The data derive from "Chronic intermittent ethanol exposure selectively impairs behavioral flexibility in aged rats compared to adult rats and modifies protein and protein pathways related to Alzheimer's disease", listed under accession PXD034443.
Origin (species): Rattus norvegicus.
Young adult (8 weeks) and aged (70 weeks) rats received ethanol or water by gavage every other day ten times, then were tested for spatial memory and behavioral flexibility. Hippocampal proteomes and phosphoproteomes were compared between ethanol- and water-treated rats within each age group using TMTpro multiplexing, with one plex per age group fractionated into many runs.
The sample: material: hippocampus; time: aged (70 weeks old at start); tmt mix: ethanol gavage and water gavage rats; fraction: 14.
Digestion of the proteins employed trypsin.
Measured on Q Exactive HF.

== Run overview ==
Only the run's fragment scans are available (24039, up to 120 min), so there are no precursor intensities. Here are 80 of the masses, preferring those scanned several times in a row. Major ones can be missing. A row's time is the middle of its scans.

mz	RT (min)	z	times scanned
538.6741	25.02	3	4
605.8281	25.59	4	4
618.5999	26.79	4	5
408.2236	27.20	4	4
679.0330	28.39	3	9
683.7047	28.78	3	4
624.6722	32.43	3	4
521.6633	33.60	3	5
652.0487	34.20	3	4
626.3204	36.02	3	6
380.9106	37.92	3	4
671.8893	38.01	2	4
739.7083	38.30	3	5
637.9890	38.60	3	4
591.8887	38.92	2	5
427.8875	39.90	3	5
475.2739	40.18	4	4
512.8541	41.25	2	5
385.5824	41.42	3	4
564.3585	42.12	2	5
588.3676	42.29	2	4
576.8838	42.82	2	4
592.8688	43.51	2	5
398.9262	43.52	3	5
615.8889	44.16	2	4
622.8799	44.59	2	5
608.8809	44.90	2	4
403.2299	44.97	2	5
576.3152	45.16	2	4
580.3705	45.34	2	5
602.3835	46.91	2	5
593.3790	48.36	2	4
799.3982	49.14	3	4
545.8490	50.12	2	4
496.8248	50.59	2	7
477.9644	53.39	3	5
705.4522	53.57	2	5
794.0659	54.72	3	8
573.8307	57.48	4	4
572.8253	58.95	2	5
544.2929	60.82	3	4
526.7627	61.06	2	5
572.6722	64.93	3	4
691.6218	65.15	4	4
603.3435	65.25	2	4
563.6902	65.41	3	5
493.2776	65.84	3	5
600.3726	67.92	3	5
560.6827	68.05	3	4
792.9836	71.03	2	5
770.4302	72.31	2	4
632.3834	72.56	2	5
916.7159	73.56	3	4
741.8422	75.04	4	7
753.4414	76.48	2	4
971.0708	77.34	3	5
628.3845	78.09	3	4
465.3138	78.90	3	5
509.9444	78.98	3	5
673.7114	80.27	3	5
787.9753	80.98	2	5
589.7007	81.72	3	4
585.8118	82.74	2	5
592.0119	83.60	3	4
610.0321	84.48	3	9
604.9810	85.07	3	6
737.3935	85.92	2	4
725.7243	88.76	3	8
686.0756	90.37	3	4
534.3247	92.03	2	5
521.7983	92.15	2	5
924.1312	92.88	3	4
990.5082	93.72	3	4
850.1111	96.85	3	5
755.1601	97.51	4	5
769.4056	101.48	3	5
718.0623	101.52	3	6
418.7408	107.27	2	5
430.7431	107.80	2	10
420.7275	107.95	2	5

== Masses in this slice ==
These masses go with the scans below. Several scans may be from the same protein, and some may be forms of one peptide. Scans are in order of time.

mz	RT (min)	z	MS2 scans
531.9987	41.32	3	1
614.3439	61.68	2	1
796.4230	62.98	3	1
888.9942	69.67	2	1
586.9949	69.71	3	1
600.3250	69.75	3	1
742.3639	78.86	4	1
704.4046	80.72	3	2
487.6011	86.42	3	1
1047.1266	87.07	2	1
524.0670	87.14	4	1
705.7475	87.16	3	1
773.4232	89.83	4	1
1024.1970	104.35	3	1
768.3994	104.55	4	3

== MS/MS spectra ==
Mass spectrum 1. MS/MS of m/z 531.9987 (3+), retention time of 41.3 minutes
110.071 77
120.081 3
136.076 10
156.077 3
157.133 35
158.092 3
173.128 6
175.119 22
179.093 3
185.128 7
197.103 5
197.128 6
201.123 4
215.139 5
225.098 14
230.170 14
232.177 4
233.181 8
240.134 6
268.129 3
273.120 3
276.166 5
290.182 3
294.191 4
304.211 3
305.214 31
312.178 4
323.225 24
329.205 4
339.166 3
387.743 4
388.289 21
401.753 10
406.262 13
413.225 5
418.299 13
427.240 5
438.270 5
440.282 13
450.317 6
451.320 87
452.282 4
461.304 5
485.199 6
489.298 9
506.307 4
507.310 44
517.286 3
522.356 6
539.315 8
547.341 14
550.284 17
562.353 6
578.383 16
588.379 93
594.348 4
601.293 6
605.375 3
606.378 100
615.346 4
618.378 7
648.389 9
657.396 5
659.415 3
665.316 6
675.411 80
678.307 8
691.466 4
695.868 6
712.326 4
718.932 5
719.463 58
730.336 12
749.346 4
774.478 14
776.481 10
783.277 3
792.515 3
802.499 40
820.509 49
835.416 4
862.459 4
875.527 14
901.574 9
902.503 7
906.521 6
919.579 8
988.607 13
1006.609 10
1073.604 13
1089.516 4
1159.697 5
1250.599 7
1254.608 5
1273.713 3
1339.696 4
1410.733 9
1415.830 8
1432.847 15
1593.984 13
Ranked matches:
* [TMTpro]-TTVLTVSHK[TMTpro]: secure
Peak annotations: 110.07 Imm-H; 173.13 TV-CO internal; 197.10 SH-CO internal; 197.13 LT-H2O internal; 201.12 TV internal; 215.14 LT internal; 225.10 SH internal; 305.21 cleaved tag; 329.21 y3-H2O++; 387.74 y4++; 406.26 b1; 438.27 y5++; 451.32 y1; 489.30 b2-H2O; 507.31 b2; 578.38 a3; 588.38 y2; 606.38 b3; 657.40 y3-H2O; 675.41 y3; 691.47 a4; 719.46 b4; 774.48 y4; 792.52 a5; 802.50 b5-H2O; 820.51 b5; 875.53 y5; 901.57 b6-H2O; 919.58 b6; 988.61 y6; 1006.61 b7; 1593.98 p

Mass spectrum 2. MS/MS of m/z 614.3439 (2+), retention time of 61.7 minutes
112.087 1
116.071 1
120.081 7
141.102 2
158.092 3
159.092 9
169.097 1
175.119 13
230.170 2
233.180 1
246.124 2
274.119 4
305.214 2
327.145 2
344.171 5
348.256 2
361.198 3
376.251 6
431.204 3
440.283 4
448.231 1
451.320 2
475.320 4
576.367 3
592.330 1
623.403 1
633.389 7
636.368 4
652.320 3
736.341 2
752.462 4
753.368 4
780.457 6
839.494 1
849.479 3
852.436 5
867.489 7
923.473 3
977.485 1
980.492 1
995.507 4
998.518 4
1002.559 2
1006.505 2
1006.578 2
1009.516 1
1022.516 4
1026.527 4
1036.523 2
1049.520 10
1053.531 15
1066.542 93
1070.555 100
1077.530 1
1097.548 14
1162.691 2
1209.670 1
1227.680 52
Ranked matches:
* [TMTpro]-AVTGFSWR: secure
Peak annotations: 112.09 Imm-R-NH3; 120.08 Imm-F; 158.09 y1-NH3; 159.09 Imm-W; 175.12 y1; 305.21 cleaved tag; 344.17 y2-NH3; 348.26 a1; 361.20 y2; 376.25 b1; 431.20 y3-NH3; 448.23 y3; 475.32 b2; 576.37 b3; 633.39 b4; 652.32 y5; 736.34 y6-NH3; 752.46 a5; 753.37 y6; 780.46 b5; 839.49 a6; 849.48 b6-H2O; 852.44 y7; 867.49 b6; 1227.68 p

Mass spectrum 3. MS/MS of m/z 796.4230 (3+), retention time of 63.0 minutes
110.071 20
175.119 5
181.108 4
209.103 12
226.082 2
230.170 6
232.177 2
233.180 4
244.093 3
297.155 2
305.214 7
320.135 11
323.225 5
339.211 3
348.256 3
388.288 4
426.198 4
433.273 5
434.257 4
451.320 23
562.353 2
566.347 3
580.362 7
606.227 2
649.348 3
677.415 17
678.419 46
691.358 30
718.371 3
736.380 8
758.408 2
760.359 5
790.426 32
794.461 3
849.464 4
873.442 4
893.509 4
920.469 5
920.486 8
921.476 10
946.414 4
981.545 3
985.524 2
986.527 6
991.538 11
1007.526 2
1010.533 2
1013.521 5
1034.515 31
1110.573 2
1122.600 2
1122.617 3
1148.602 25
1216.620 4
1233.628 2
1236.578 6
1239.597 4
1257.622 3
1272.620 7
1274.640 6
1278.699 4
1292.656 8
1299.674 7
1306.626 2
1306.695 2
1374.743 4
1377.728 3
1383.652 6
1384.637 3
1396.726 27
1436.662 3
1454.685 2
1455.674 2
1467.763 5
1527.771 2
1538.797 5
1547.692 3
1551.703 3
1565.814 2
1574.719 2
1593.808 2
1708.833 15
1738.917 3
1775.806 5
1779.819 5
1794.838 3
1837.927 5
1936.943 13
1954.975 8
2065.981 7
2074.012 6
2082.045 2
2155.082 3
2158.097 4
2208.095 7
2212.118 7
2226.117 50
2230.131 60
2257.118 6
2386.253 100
Ranked matches: unidentified

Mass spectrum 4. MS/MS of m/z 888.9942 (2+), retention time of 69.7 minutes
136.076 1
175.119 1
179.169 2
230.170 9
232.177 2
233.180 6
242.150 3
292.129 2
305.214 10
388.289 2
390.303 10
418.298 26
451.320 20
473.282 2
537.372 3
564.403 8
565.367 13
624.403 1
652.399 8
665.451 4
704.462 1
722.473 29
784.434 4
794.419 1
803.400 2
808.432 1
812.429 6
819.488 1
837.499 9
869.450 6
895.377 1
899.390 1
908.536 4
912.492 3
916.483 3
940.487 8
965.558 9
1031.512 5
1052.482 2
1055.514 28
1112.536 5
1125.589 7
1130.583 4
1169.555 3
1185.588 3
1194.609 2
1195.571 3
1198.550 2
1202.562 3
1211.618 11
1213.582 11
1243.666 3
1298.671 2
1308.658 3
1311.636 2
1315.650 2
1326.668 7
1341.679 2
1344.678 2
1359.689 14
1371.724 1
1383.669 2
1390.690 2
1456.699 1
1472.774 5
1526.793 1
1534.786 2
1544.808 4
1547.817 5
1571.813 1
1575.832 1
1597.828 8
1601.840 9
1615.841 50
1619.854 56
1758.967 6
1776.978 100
Ranked matches:
* [TMTpro]-LFSC[Carbamidomethyl]GADGTLK[TMTpro]: secure
Peak annotations: 305.21 cleaved tag; 390.30 a1; 418.30 b1; 451.32 y1; 537.37 a2; 564.40 y2; 565.37 b2; 624.40 a3; 652.40 b3; 665.45 y3; 704.46 y4-H2O; 722.47 y4; 784.43 a4; 794.42 b4-H2O; 812.43 b4; 819.49 y5-H2O; 837.50 y5; 869.45 b5; 908.54 y6; 912.49 a6; 940.49 b6; 965.56 y7; 1055.51 b7; 1112.54 b8; 1125.59 y8; 1185.59 a9; 1194.61 y9-H2O; 1195.57 b9-H2O; 1213.58 b9; 1298.67 a10; 1308.66 b10-H2O; 1326.67 b10; 1341.68 y10-H2O; 1359.69 y10; 1776.98 p

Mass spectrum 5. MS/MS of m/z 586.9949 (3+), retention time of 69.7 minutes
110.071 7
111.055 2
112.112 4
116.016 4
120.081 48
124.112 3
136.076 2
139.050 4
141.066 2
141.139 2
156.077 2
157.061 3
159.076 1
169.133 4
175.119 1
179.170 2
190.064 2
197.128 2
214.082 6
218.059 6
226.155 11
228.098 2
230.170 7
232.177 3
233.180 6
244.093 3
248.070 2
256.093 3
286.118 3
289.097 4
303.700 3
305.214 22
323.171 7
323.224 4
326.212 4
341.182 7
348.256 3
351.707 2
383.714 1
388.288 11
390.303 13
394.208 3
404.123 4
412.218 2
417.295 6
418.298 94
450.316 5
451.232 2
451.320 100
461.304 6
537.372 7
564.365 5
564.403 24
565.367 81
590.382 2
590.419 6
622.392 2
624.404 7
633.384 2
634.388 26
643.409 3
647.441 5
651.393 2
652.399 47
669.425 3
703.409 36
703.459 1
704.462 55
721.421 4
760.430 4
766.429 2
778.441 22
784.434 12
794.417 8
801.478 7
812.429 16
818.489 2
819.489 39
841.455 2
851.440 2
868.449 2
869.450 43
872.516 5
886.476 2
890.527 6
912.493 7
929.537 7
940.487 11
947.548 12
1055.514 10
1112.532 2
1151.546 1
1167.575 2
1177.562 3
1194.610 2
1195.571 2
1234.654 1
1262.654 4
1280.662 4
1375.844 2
Relative to scan 4, the neutral mass is about 18.01 Da lighter. Shared peaks include that scan's b3, b4, b5, b6, b7, b8, y1 and y2. Shifted by that mass: that scan's b9 to 1195.57, y3 to 647.44, y4 to 704.46, y5 to 819.49, y6 to 890.53.
Ranked matches:
* [TMTpro]-LFSC[Carbamidomethyl]GADGT[Dehydrated]LK[TMTpro]: probable
Peak annotations: 120.08 Imm-F; 141.07 GT[Dehydrated] internal; 169.13 T[Dehydrated]L-CO internal; 190.06 C[Carbamidomethyl]G-CO internal; 197.13 T[Dehydrated]L internal; 218.06 C[Carbamidomethyl]G internal; 244.09 GAD internal; 248.07 SC[Carbamidomethyl] internal; 256.09 DGT[Dehydrated] internal; 289.10 C[Carbamidomethyl]GA internal; 305.21 cleaved tag; 390.30 a1; 404.12 C[Carbamidomethyl]GAD internal; 418.30 b1; 451.32 y1; 537.37 a2; 564.40 y2; 565.37 b2; 624.40 a3; 634.39 b3-H2O; 647.44 y3; 652.40 b3; 704.46 y4; 784.43 a4; 794.42 b4-H2O; 801.48 y5-H2O; 812.43 b4; 819.49 y5; 841.46 a5; 851.44 b5-H2O; 869.45 b5; 872.52 y6-H2O; 890.53 y6; 912.49 a6; 929.54 y7-H2O; 940.49 b6; 947.55 y7; 1055.51 b7; 1112.53 b8; 1167.58 a9; 1177.56 b9-H2O; 1194.61 y9; 1195.57 b9

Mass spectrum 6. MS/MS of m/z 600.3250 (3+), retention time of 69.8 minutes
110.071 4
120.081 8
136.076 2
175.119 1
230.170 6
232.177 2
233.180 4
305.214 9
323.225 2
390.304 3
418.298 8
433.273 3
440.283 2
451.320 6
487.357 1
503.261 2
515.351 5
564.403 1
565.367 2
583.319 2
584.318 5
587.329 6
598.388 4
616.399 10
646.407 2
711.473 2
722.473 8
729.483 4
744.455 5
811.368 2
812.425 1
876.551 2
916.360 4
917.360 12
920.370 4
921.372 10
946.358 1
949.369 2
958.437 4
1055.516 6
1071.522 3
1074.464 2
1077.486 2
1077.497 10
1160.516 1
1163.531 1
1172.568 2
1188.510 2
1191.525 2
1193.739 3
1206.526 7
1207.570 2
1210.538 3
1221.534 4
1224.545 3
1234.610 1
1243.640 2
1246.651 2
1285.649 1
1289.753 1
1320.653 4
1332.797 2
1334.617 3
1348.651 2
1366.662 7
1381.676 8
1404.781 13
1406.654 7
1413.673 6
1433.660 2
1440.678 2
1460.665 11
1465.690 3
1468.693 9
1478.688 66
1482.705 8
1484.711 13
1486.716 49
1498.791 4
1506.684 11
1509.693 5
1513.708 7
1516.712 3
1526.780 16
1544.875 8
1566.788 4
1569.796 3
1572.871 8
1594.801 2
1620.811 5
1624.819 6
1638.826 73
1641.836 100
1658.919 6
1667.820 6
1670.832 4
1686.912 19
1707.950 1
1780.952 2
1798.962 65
Ranked matches:
* [TMTpro]-LFSC[Carbamidomethyl]GADGTLK[TMTpro] + a sodium ion in place of a proton (+21.982 Da) (site open): outside chance
Peak annotations: 120.08 Imm-F; 305.21 cleaved tag; 390.30 a1; 418.30 b1; 451.32 y1; 564.40 y2; 565.37 b2; 722.47 y4; 812.43 b4; 1077.50 b7; 1234.61 y9; 1320.65 a10; 1348.65 b10; 1381.68 y10; 1798.96 p

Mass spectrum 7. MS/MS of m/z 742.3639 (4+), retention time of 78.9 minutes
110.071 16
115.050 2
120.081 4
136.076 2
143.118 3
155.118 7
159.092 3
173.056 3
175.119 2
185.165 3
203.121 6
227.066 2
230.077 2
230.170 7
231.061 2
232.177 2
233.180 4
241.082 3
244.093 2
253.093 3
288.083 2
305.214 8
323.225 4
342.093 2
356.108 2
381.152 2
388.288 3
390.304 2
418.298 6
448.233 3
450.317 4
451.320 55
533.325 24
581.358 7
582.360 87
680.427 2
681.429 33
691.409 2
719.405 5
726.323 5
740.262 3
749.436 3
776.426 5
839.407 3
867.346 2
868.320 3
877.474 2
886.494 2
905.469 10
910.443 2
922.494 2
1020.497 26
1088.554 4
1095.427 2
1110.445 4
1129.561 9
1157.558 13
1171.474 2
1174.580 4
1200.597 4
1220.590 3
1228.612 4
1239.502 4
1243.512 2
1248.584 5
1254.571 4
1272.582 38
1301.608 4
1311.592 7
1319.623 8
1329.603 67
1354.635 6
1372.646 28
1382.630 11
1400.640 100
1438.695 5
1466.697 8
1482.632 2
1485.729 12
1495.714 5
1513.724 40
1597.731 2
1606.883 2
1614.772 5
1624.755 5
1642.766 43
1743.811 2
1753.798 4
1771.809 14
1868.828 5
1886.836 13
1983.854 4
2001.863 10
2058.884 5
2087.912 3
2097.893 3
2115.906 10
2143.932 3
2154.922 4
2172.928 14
Ranked matches:
* [TMTpro]-LDWGEDHDGALEEDDGGGLVMK[TMTpro]: secure
Peak annotations: 110.07 Imm-H; 115.05 GG internal; 159.09 Imm-W; 173.06 DG internal; 230.08 DGG internal; 231.06 DD internal; 244.09 DGA internal; 253.09 DH internal; 288.08 DDG internal; 305.21 cleaved tag; 381.15 HDGA internal; 390.30 a1; 418.30 b1; 451.32 y1; 533.33 b2; 582.36 y2; 681.43 y3; 691.41 a3; 719.41 b3; 776.43 b4; 877.47 a5; 905.47 b5; 1020.50 b6; 1129.56 a7; 1157.56 b7; 1254.57 b8-H2O; 1272.58 b8; 1301.61 a9; 1311.59 b9-H2O; 1329.60 b9; 1372.65 a10; 1382.63 b10-H2O; 1400.64 b10; 1485.73 a11; 1495.71 b11-H2O; 1513.72 b11; 1614.77 a12; 1624.76 b12-H2O; 1642.77 b12; 1743.81 a13; 1753.80 b13-H2O; 1771.81 b13; 1868.83 b14-H2O; 1886.84 b14; 1983.85 b15-H2O; 2001.86 b15; 2058.88 b16; 2087.91 a17; 2097.89 b17-H2O; 2115.91 b17; 2154.92 b18-H2O; 2172.93 b18

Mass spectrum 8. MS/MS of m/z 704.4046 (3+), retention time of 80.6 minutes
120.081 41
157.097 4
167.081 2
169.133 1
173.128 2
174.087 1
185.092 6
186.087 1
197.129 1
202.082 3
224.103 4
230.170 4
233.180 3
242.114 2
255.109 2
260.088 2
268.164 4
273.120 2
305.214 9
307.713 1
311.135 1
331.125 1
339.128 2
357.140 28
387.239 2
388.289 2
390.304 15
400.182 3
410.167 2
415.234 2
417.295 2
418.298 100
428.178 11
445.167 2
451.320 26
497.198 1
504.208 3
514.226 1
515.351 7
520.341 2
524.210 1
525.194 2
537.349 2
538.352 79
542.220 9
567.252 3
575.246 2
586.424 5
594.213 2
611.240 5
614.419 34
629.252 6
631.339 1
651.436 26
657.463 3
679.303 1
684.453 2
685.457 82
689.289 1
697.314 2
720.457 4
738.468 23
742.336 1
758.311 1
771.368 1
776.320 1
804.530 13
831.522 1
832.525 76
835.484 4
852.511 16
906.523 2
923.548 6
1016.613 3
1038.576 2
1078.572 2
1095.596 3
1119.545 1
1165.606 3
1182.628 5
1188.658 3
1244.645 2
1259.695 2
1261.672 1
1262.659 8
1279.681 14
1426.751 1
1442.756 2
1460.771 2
Ranked matches:
* [TMTpro]-IPVAFPSGDANSLSK[TMTpro]: secure
Peak annotations: 120.08 Imm-F; 157.10 PS-CO internal; 167.08 PS-H2O internal; 169.13 PV-CO internal; 174.09 NS-CO internal; 185.09 PS internal; 186.09 AN internal; 197.13 PV internal; 202.08 NS internal; 224.10 PSG-H2O internal; 242.11 PSG internal; 255.11 ANS-H2O internal; 260.09 SGD internal; 268.16 PVA internal; 273.12 ANS internal; 305.21 cleaved tag; 331.13 SGDA internal; 357.14 PSGD internal; 390.30 a1; 415.23 PVAF internal; 418.30 b1; 428.18 PSGDA internal; 451.32 y1; 515.35 b2; 520.34 y2-H2O; 538.35 y2; 542.22 PSGDAN internal; 586.42 a3; 614.42 b3; 631.34 y10-H2O++; 651.44 y3; 657.46 a4; 685.46 b4; 720.46 y4-H2O; 738.47 y4; 804.53 a5; 832.53 b5; 835.48 y5-NH3; 852.51 y5; 906.52 y6-NH3; 923.55 y6; 1016.61 b7; 1038.58 y7; 1078.57 y8-NH3; 1095.60 y8; 1165.61 y9-NH3; 1182.63 y9; 1188.66 b9; 1259.70 b10; 1261.67 y10-H2O; 1262.66 y10-NH3; 1279.68 y10; 1426.75 y11; 1442.76 b12-H2O; 1460.77 b12

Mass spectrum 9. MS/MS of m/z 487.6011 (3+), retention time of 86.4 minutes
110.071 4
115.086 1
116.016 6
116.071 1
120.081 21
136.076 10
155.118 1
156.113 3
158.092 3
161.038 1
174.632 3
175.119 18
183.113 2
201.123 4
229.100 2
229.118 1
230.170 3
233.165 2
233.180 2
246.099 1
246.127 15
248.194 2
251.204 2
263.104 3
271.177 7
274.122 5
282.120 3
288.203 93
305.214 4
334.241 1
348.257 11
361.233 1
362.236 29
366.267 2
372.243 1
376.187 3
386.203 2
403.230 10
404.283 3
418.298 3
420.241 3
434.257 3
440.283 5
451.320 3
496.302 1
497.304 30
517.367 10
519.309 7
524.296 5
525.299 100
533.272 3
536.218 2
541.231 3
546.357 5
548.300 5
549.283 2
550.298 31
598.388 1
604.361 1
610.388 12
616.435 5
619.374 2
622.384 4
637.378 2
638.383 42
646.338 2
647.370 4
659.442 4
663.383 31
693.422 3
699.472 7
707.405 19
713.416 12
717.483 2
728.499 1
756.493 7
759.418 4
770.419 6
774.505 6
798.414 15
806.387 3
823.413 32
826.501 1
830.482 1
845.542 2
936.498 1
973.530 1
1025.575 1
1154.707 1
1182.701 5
Ranked matches:
* [TMTpro]-GYIC[Carbamidomethyl]IFDIR: secure
Peak annotations: 120.08 Imm-F; 136.08 Imm-Y; 158.09 y1-NH3; 175.12 y1; 201.12 DI-CO internal; 229.12 DI internal; 246.13 IC[Carbamidomethyl]-CO internal; 263.10 FD internal; 271.18 y2-NH3; 274.12 IC[Carbamidomethyl] internal; 288.20 y2; 305.21 cleaved tag; 334.24 a1; 362.24 b1; 376.19 IFD internal; 386.20 y3-NH3; 403.23 y3; 497.30 a2; 525.30 b2; 533.27 y4-NH3; 536.22 C[Carbamidomethyl]IFD internal; 550.30 y4; 610.39 a3; 638.38 b3; 663.38 y5; 770.42 a4; 798.41 b4; 806.39 y6-NH3; 823.41 y6; 936.50 y7

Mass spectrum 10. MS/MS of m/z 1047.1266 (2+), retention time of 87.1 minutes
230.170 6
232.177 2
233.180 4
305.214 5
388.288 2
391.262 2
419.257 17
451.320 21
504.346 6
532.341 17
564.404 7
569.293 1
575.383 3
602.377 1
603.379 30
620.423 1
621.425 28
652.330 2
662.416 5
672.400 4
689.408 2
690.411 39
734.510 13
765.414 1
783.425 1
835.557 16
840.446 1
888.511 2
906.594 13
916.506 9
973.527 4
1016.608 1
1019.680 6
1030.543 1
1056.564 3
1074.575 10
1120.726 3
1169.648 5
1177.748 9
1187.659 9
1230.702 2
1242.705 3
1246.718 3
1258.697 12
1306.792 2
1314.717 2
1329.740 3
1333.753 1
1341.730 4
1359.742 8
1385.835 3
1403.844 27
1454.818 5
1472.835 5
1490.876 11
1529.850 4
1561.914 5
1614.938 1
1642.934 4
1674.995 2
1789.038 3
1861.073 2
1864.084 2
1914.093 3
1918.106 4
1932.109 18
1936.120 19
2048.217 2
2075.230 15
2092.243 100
Ranked matches:
* [TMTpro]-NLASPEGTLATLGLK[TMTpro]: secure
Peak annotations: 305.21 cleaved tag; 391.26 a1; 419.26 b1; 451.32 y1; 504.35 a2; 532.34 b2; 564.40 y2; 569.29 PEGTLA internal; 575.38 a3; 603.38 b3; 621.43 y3; 662.42 a4; 672.40 b4-H2O; 690.41 b4; 734.51 y4; 835.56 y5; 888.51 a6; 906.59 y6; 916.51 b6; 973.53 b7; 1019.68 y7; 1056.56 b8-H2O; 1074.58 b8; 1120.73 y8; 1169.65 b9-H2O; 1177.75 y9; 1187.66 b9; 1230.70 a10; 1258.70 b10; 1306.79 y10; 1341.73 b11-H2O; 1359.74 b11; 1385.84 y11-H2O; 1403.84 y11; 1454.82 b12-H2O; 1472.84 b12; 1490.88 y12; 1529.85 b13; 1561.91 y13; 1614.94 a14; 1642.93 b14; 1675.00 y14

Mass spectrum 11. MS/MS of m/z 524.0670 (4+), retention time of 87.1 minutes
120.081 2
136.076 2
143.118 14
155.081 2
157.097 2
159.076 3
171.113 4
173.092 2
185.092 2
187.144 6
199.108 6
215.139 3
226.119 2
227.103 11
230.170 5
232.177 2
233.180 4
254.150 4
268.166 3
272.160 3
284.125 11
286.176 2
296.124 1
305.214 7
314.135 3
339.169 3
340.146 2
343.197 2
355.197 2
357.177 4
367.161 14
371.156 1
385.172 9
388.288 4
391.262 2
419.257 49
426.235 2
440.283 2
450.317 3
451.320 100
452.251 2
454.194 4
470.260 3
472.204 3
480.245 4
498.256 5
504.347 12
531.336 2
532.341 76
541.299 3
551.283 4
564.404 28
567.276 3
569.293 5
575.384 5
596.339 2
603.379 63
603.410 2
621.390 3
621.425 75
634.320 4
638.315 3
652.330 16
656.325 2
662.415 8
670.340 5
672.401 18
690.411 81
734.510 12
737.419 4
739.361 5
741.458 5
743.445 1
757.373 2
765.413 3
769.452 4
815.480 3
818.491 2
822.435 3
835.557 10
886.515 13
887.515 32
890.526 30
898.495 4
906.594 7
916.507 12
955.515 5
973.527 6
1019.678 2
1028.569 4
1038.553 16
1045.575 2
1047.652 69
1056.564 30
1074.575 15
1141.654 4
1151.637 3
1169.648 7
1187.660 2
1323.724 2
Same neutral mass as scan 10, in a different charge state and at about the same time. The peaks in common include that scan's b9, y1, y2, y3, y4, y5, y6 and y7.
Ranked matches:
* [TMTpro]-NLASPEGTLATLGLK[TMTpro]: secure
Peak annotations: 143.12 LG-CO internal; 155.08 AT-H2O internal; 157.10 SP-CO internal; 159.08 AS internal; 171.11 LG internal; 173.09 AT internal; 185.09 SP internal; 187.14 TL-CO internal; 199.11 PE-CO internal; 215.14 TL internal; 227.10 PE internal; 254.15 LAS-H2O internal; 268.17 TLA-H2O internal; 272.16 LAS internal; 284.13 PEG internal; 286.18 TLA internal; 296.12 SPE-H2O internal; 305.21 cleaved tag; 314.14 SPE internal; 343.20 GTLA internal; 371.16 SPEG internal; 385.17 ASPE internal; 391.26 a1; 419.26 b1; 451.32 y1; 498.26 PEGTL internal; 504.35 a2; 532.34 b2; 564.40 y2; 569.29 PEGTLA internal; 575.38 a3; 603.38 b3; 621.43 y3; 662.42 a4; 672.40 b4-H2O; 690.41 b4; 734.51 y4; 769.45 b5-H2O; 835.56 y5; 898.50 b6-H2O; 906.59 y6; 916.51 b6; 955.52 b7-H2O; 973.53 b7; 1019.68 y7; 1056.56 b8-H2O; 1074.58 b8; 1169.65 b9-H2O; 1187.66 b9

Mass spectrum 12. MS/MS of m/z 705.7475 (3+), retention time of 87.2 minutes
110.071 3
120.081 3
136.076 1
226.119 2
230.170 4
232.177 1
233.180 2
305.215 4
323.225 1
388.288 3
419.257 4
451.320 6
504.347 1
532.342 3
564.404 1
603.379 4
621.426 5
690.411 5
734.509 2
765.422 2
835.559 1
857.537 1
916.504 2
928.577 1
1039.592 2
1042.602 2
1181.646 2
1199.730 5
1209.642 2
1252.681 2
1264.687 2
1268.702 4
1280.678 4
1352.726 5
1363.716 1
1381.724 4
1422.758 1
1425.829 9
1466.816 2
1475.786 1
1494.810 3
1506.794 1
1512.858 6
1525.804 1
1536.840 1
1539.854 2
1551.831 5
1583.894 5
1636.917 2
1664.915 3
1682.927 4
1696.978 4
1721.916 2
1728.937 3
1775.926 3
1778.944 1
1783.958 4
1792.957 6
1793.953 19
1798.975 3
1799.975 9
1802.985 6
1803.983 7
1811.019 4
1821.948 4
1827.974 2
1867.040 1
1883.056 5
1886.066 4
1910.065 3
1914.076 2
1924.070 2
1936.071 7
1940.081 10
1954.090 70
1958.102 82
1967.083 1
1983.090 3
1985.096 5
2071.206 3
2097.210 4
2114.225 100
Ranked matches: no confident match

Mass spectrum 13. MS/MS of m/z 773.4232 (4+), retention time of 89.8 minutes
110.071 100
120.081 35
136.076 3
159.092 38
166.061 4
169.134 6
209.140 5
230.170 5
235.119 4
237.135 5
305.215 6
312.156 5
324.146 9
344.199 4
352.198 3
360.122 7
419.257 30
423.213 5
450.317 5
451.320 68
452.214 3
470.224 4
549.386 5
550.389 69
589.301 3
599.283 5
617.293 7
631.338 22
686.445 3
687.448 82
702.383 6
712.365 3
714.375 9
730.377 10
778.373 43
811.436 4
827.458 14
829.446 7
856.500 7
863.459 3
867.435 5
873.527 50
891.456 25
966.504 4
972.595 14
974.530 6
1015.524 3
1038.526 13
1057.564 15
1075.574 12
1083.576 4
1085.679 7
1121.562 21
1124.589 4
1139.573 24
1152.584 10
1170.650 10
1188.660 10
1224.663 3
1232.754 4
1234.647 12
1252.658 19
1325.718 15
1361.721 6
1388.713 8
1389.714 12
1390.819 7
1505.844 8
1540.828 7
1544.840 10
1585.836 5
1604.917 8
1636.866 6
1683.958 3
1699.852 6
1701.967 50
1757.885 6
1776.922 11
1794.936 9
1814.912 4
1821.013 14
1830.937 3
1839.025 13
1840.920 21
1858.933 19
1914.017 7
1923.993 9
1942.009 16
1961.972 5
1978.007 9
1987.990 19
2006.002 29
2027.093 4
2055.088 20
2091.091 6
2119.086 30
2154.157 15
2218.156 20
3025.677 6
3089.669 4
Ranked matches:
* [TMTpro]-NPDM[Oxidation]LFTIHPVDGTFLVWHVK[TMTpro]: secure
Peak annotations: 110.07 Imm-H; 120.08 Imm-F; 159.09 Imm-W; 209.14 HV-CO internal; 235.12 HP internal; 237.14 HV internal; 305.22 cleaved tag; 312.16 PVD internal; 324.15 WH internal; 352.20 TIH internal; 360.12 PDM[Oxidation] internal; 419.26 b1; 423.21 VWH internal; 451.32 y1; 470.22 PVDGT internal; 550.39 y2; 617.29 PVDGTF internal; 631.34 b3; 687.45 y3; 714.38 b4-CH4SO; 778.37 b4; 827.46 b5-CH4SO; 856.50 y4-NH3; 863.46 a5; 873.53 y4; 891.46 b5; 972.60 y5; 974.53 b6-CH4SO; 1038.53 b6; 1075.57 b7-CH4SO; 1085.68 y6; 1121.56 b7-H2O; 1139.57 b7; 1188.66 b8-CH4SO; 1224.66 a8; 1232.75 y7; 1234.65 b8-H2O; 1252.66 b8; 1325.72 b9-CH4SO; 1361.72 a9; 1389.71 b9; 1390.82 y9; 1505.84 y10; 1585.84 b11; 1604.92 y11; 1636.87 b12-CH4SO; 1683.96 y12-H2O; 1701.97 y12; 1757.89 b13; 1794.94 b14-CH4SO; 1821.01 y13-H2O; 1830.94 a14; 1839.03 y13; 1840.92 b14-H2O; 1858.93 b14; 1942.01 b15-CH4SO; 1978.01 a15; 1987.99 b15-H2O; 2006.00 b15; 2055.09 b16-CH4SO; 2091.09 a16; 2119.09 b16; 2154.16 b17-CH4SO; 2218.16 b17

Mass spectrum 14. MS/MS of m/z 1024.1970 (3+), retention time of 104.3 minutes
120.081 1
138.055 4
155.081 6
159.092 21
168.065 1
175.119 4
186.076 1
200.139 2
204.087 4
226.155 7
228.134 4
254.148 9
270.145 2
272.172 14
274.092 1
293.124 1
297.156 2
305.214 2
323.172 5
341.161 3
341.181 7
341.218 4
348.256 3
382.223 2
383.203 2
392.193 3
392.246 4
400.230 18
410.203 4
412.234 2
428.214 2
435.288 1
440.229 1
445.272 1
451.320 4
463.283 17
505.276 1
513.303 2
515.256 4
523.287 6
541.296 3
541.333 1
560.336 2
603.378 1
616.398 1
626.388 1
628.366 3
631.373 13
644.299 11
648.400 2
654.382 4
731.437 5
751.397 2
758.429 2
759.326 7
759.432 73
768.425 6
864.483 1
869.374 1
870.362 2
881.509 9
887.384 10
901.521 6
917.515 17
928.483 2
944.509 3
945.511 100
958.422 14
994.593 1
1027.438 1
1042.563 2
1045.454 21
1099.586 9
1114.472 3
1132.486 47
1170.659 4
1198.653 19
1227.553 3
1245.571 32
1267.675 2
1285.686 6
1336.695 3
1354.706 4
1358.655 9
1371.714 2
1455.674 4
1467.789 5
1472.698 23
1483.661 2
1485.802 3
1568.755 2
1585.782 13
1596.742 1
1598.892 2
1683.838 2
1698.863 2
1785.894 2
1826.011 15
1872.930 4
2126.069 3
Ranked matches:
* [TMTpro]-SAPAQWPGVSSLINLLSSAQDEDQPR: secure
Peak annotations: 155.08 PG internal; 159.09 Imm-W; 175.12 y1; 200.14 IN-CO internal; 228.13 IN internal; 254.15 PGV internal; 272.17 y2; 297.16 PAQ internal; 305.21 cleaved tag; 341.16 WPG internal; 341.18 PGVS internal; 341.22 LIN internal; 382.22 y3-H2O; 383.20 y3-NH3; 392.25 b1; 400.23 y3; 428.21 PGVSS internal; 435.29 a2; 440.23 WPGV internal; 445.27 b2-H2O; 463.28 b2; 515.26 y4; 541.30 PGVSSL internal; 560.34 b3; 603.38 a4; 631.37 b4; 644.30 y5; 731.44 a5; 759.33 y6; 759.43 b5; 869.37 y7-H2O; 870.36 y7-NH3; 887.38 y7; 917.52 a6; 928.48 b6-NH3; 945.51 b6; 958.42 y8; 1027.44 y9-H2O; 1042.56 b7; 1045.45 y9; 1099.59 b8; 1114.47 y10-H2O; 1132.49 y10; 1170.66 a9; 1198.65 b9; 1227.55 y11-H2O; 1245.57 y11; 1267.68 b10-H2O; 1285.69 b10; 1354.71 b11-H2O; 1358.66 y12; 1455.67 y13-NH3; 1467.79 b12-H2O; 1472.70 y13; 1485.80 b12; 1568.76 y14-NH3; 1585.78 y14; 1598.89 b13; 1698.86 y15; 1785.89 y16; 1826.01 b15; 1872.93 y17; 2126.07 y20

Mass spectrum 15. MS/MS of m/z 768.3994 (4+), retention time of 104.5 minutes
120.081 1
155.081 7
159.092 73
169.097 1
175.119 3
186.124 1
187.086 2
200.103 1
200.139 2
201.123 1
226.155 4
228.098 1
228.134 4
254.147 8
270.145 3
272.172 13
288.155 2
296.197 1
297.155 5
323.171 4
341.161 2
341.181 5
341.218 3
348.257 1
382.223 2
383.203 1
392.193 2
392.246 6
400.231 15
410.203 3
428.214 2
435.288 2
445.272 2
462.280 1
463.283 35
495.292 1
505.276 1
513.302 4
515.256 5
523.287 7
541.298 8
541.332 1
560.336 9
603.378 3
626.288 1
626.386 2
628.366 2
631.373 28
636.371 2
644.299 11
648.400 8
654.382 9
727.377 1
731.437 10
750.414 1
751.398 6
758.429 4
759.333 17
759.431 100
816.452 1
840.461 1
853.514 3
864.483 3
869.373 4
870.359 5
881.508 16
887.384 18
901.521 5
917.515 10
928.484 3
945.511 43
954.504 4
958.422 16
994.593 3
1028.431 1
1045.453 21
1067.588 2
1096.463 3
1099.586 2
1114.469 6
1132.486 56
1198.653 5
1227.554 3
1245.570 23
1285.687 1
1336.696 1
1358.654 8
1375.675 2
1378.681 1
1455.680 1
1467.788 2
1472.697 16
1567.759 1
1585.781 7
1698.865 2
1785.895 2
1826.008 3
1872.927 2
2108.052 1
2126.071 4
Same neutral mass as scan 14, in a different charge state and at about the same time. The peaks in common include scan 14's y11, y12, y13, y14, y15, y16, y17 and y20.
Ranked matches:
* [TMTpro]-SAPAQWPGVSSLINLLSSAQDEDQPR: secure
Peak annotations: 155.08 PG internal; 159.09 Imm-W; 169.10 AP internal; 175.12 y1; 200.10 AQ internal; 200.14 IN-CO internal; 201.12 SL internal; 228.13 IN internal; 270.15 SSL-H2O internal; 272.17 y2; 288.16 SSL internal; 297.16 PAQ internal; 341.16 WPG internal; 341.18 PGVS internal; 341.22 LIN internal; 383.20 y3-NH3; 392.25 b1; 400.23 y3; 428.21 PGVSS internal; 435.29 a2; 445.27 b2-H2O; 463.28 b2; 515.26 y4; 541.30 PGVSSL internal; 560.34 b3; 603.38 a4; 626.29 y5-H2O; 631.37 b4; 644.30 y5; 731.44 a5; 759.33 y6; 759.43 b5; 869.37 y7-H2O; 870.36 y7-NH3; 887.38 y7; 917.52 a6; 928.48 b6-NH3; 945.51 b6; 958.42 y8; 1028.43 y9-NH3; 1045.45 y9; 1099.59 b8; 1114.47 y10-H2O; 1132.49 y10; 1198.65 b9; 1227.55 y11-H2O; 1245.57 y11; 1285.69 b10; 1358.65 y12; 1455.68 y13-NH3; 1467.79 b12-H2O; 1472.70 y13; 1567.76 y14-H2O; 1585.78 y14; 1698.87 y15; 1785.90 y16; 1826.01 b15; 1872.93 y17; 2108.05 y20-H2O; 2126.07 y20

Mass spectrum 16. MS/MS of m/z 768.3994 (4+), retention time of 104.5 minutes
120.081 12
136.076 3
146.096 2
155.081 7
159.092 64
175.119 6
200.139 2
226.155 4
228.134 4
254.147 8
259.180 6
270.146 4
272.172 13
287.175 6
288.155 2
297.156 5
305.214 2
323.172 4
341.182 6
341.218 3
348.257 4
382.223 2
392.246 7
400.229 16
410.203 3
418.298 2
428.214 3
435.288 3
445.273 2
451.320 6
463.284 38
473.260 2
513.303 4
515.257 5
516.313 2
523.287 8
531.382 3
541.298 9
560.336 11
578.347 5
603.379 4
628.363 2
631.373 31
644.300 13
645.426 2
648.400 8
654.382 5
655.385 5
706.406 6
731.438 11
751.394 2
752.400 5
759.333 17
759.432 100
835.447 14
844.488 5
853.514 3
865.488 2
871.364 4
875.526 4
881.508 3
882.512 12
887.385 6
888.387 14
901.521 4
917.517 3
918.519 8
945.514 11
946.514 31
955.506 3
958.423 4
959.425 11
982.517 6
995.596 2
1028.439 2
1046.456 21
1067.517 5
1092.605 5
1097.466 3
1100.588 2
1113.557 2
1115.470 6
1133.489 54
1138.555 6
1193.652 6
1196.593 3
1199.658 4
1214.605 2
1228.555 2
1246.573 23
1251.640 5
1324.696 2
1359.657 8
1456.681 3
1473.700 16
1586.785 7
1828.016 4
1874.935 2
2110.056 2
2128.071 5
The same precursor as scan 15 and at about the same time. The peaks in common include that scan's y1, y2, y3, y4, y5, y6, y7 and y8.
Ranked matches:
* [TMTpro]-SAPAQWPGVSSLINLLSSAQDEDQPR: secure
Peak annotations: 155.08 PG internal; 159.09 Imm-W; 175.12 y1; 200.14 IN-CO internal; 228.13 IN internal; 270.15 SSL-H2O internal; 272.17 y2; 288.16 SSL internal; 297.16 PAQ internal; 305.21 cleaved tag; 341.18 PGVS internal; 341.22 LIN internal; 382.22 y3-H2O; 392.25 b1; 400.23 y3; 428.21 PGVSS internal; 435.29 a2; 445.27 b2-H2O; 463.28 b2; 515.26 y4; 541.30 PGVSSL internal; 560.34 b3; 603.38 a4; 631.37 b4; 644.30 y5; 731.44 a5; 759.33 y6; 759.43 b5; 887.39 y7; 917.52 a6; 945.51 b6; 958.42 y8; 1115.47 y10-NH3

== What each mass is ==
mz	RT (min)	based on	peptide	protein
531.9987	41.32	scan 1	[TMTpro]-TTVLTVSHK[TMTpro]	Dmxl2
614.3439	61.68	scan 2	[TMTpro]-AVTGFSWR	Dmxl2
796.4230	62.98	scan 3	not assigned	-
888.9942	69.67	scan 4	[TMTpro]-LFSC[Carbamidomethyl]GADGTLK[TMTpro]	Dmxl2
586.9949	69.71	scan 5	[TMTpro]-LFSC[Carbamidomethyl]GADGT[Dehydrated]LK[TMTpro]	Dmxl2
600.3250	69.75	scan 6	[TMTpro]-LFSC[Carbamidomethyl]GADGTLK[TMTpro] with a sodium ion in place of a proton (+21.982 Da) (unlocalised) (only a guess)	Dmxl2, if the peptide is right
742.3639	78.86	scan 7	[TMTpro]-LDWGEDHDGALEEDDGGGLVMK[TMTpro]	Dmxl2
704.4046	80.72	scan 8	[TMTpro]-IPVAFPSGDANSLSK[TMTpro]	Dmxl2
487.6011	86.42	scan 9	[TMTpro]-GYIC[Carbamidomethyl]IFDIR	Dmxl2
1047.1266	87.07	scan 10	[TMTpro]-NLASPEGTLATLGLK[TMTpro]	Dmxl2
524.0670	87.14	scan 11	[TMTpro]-NLASPEGTLATLGLK[TMTpro]	Dmxl2
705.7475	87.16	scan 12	not assigned	-
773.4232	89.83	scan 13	[TMTpro]-NPDM[Oxidation]LFTIHPVDGTFLVWHVK[TMTpro]	Dmxl2
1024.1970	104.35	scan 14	[TMTpro]-SAPAQWPGVSSLINLLSSAQDEDQPR	Dmxl2
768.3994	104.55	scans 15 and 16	[TMTpro]-SAPAQWPGVSSLINLLSSAQDEDQPR	Dmxl2

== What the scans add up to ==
- Scans 1, 2, 4, 5, 7, 8, 9, 10, 11, 13, 14, 15 and 16: 9 peptides of Dmx-like 2 (Dmxl2, F1M3W5). These scans cover residues 234-241, 505-525, 546-560, 635-643, 1855-1869, 1977-1998, 2312-2337, 2942-2950 and 3028-3038 of its 3056 residues. Scan 6 may belong here too.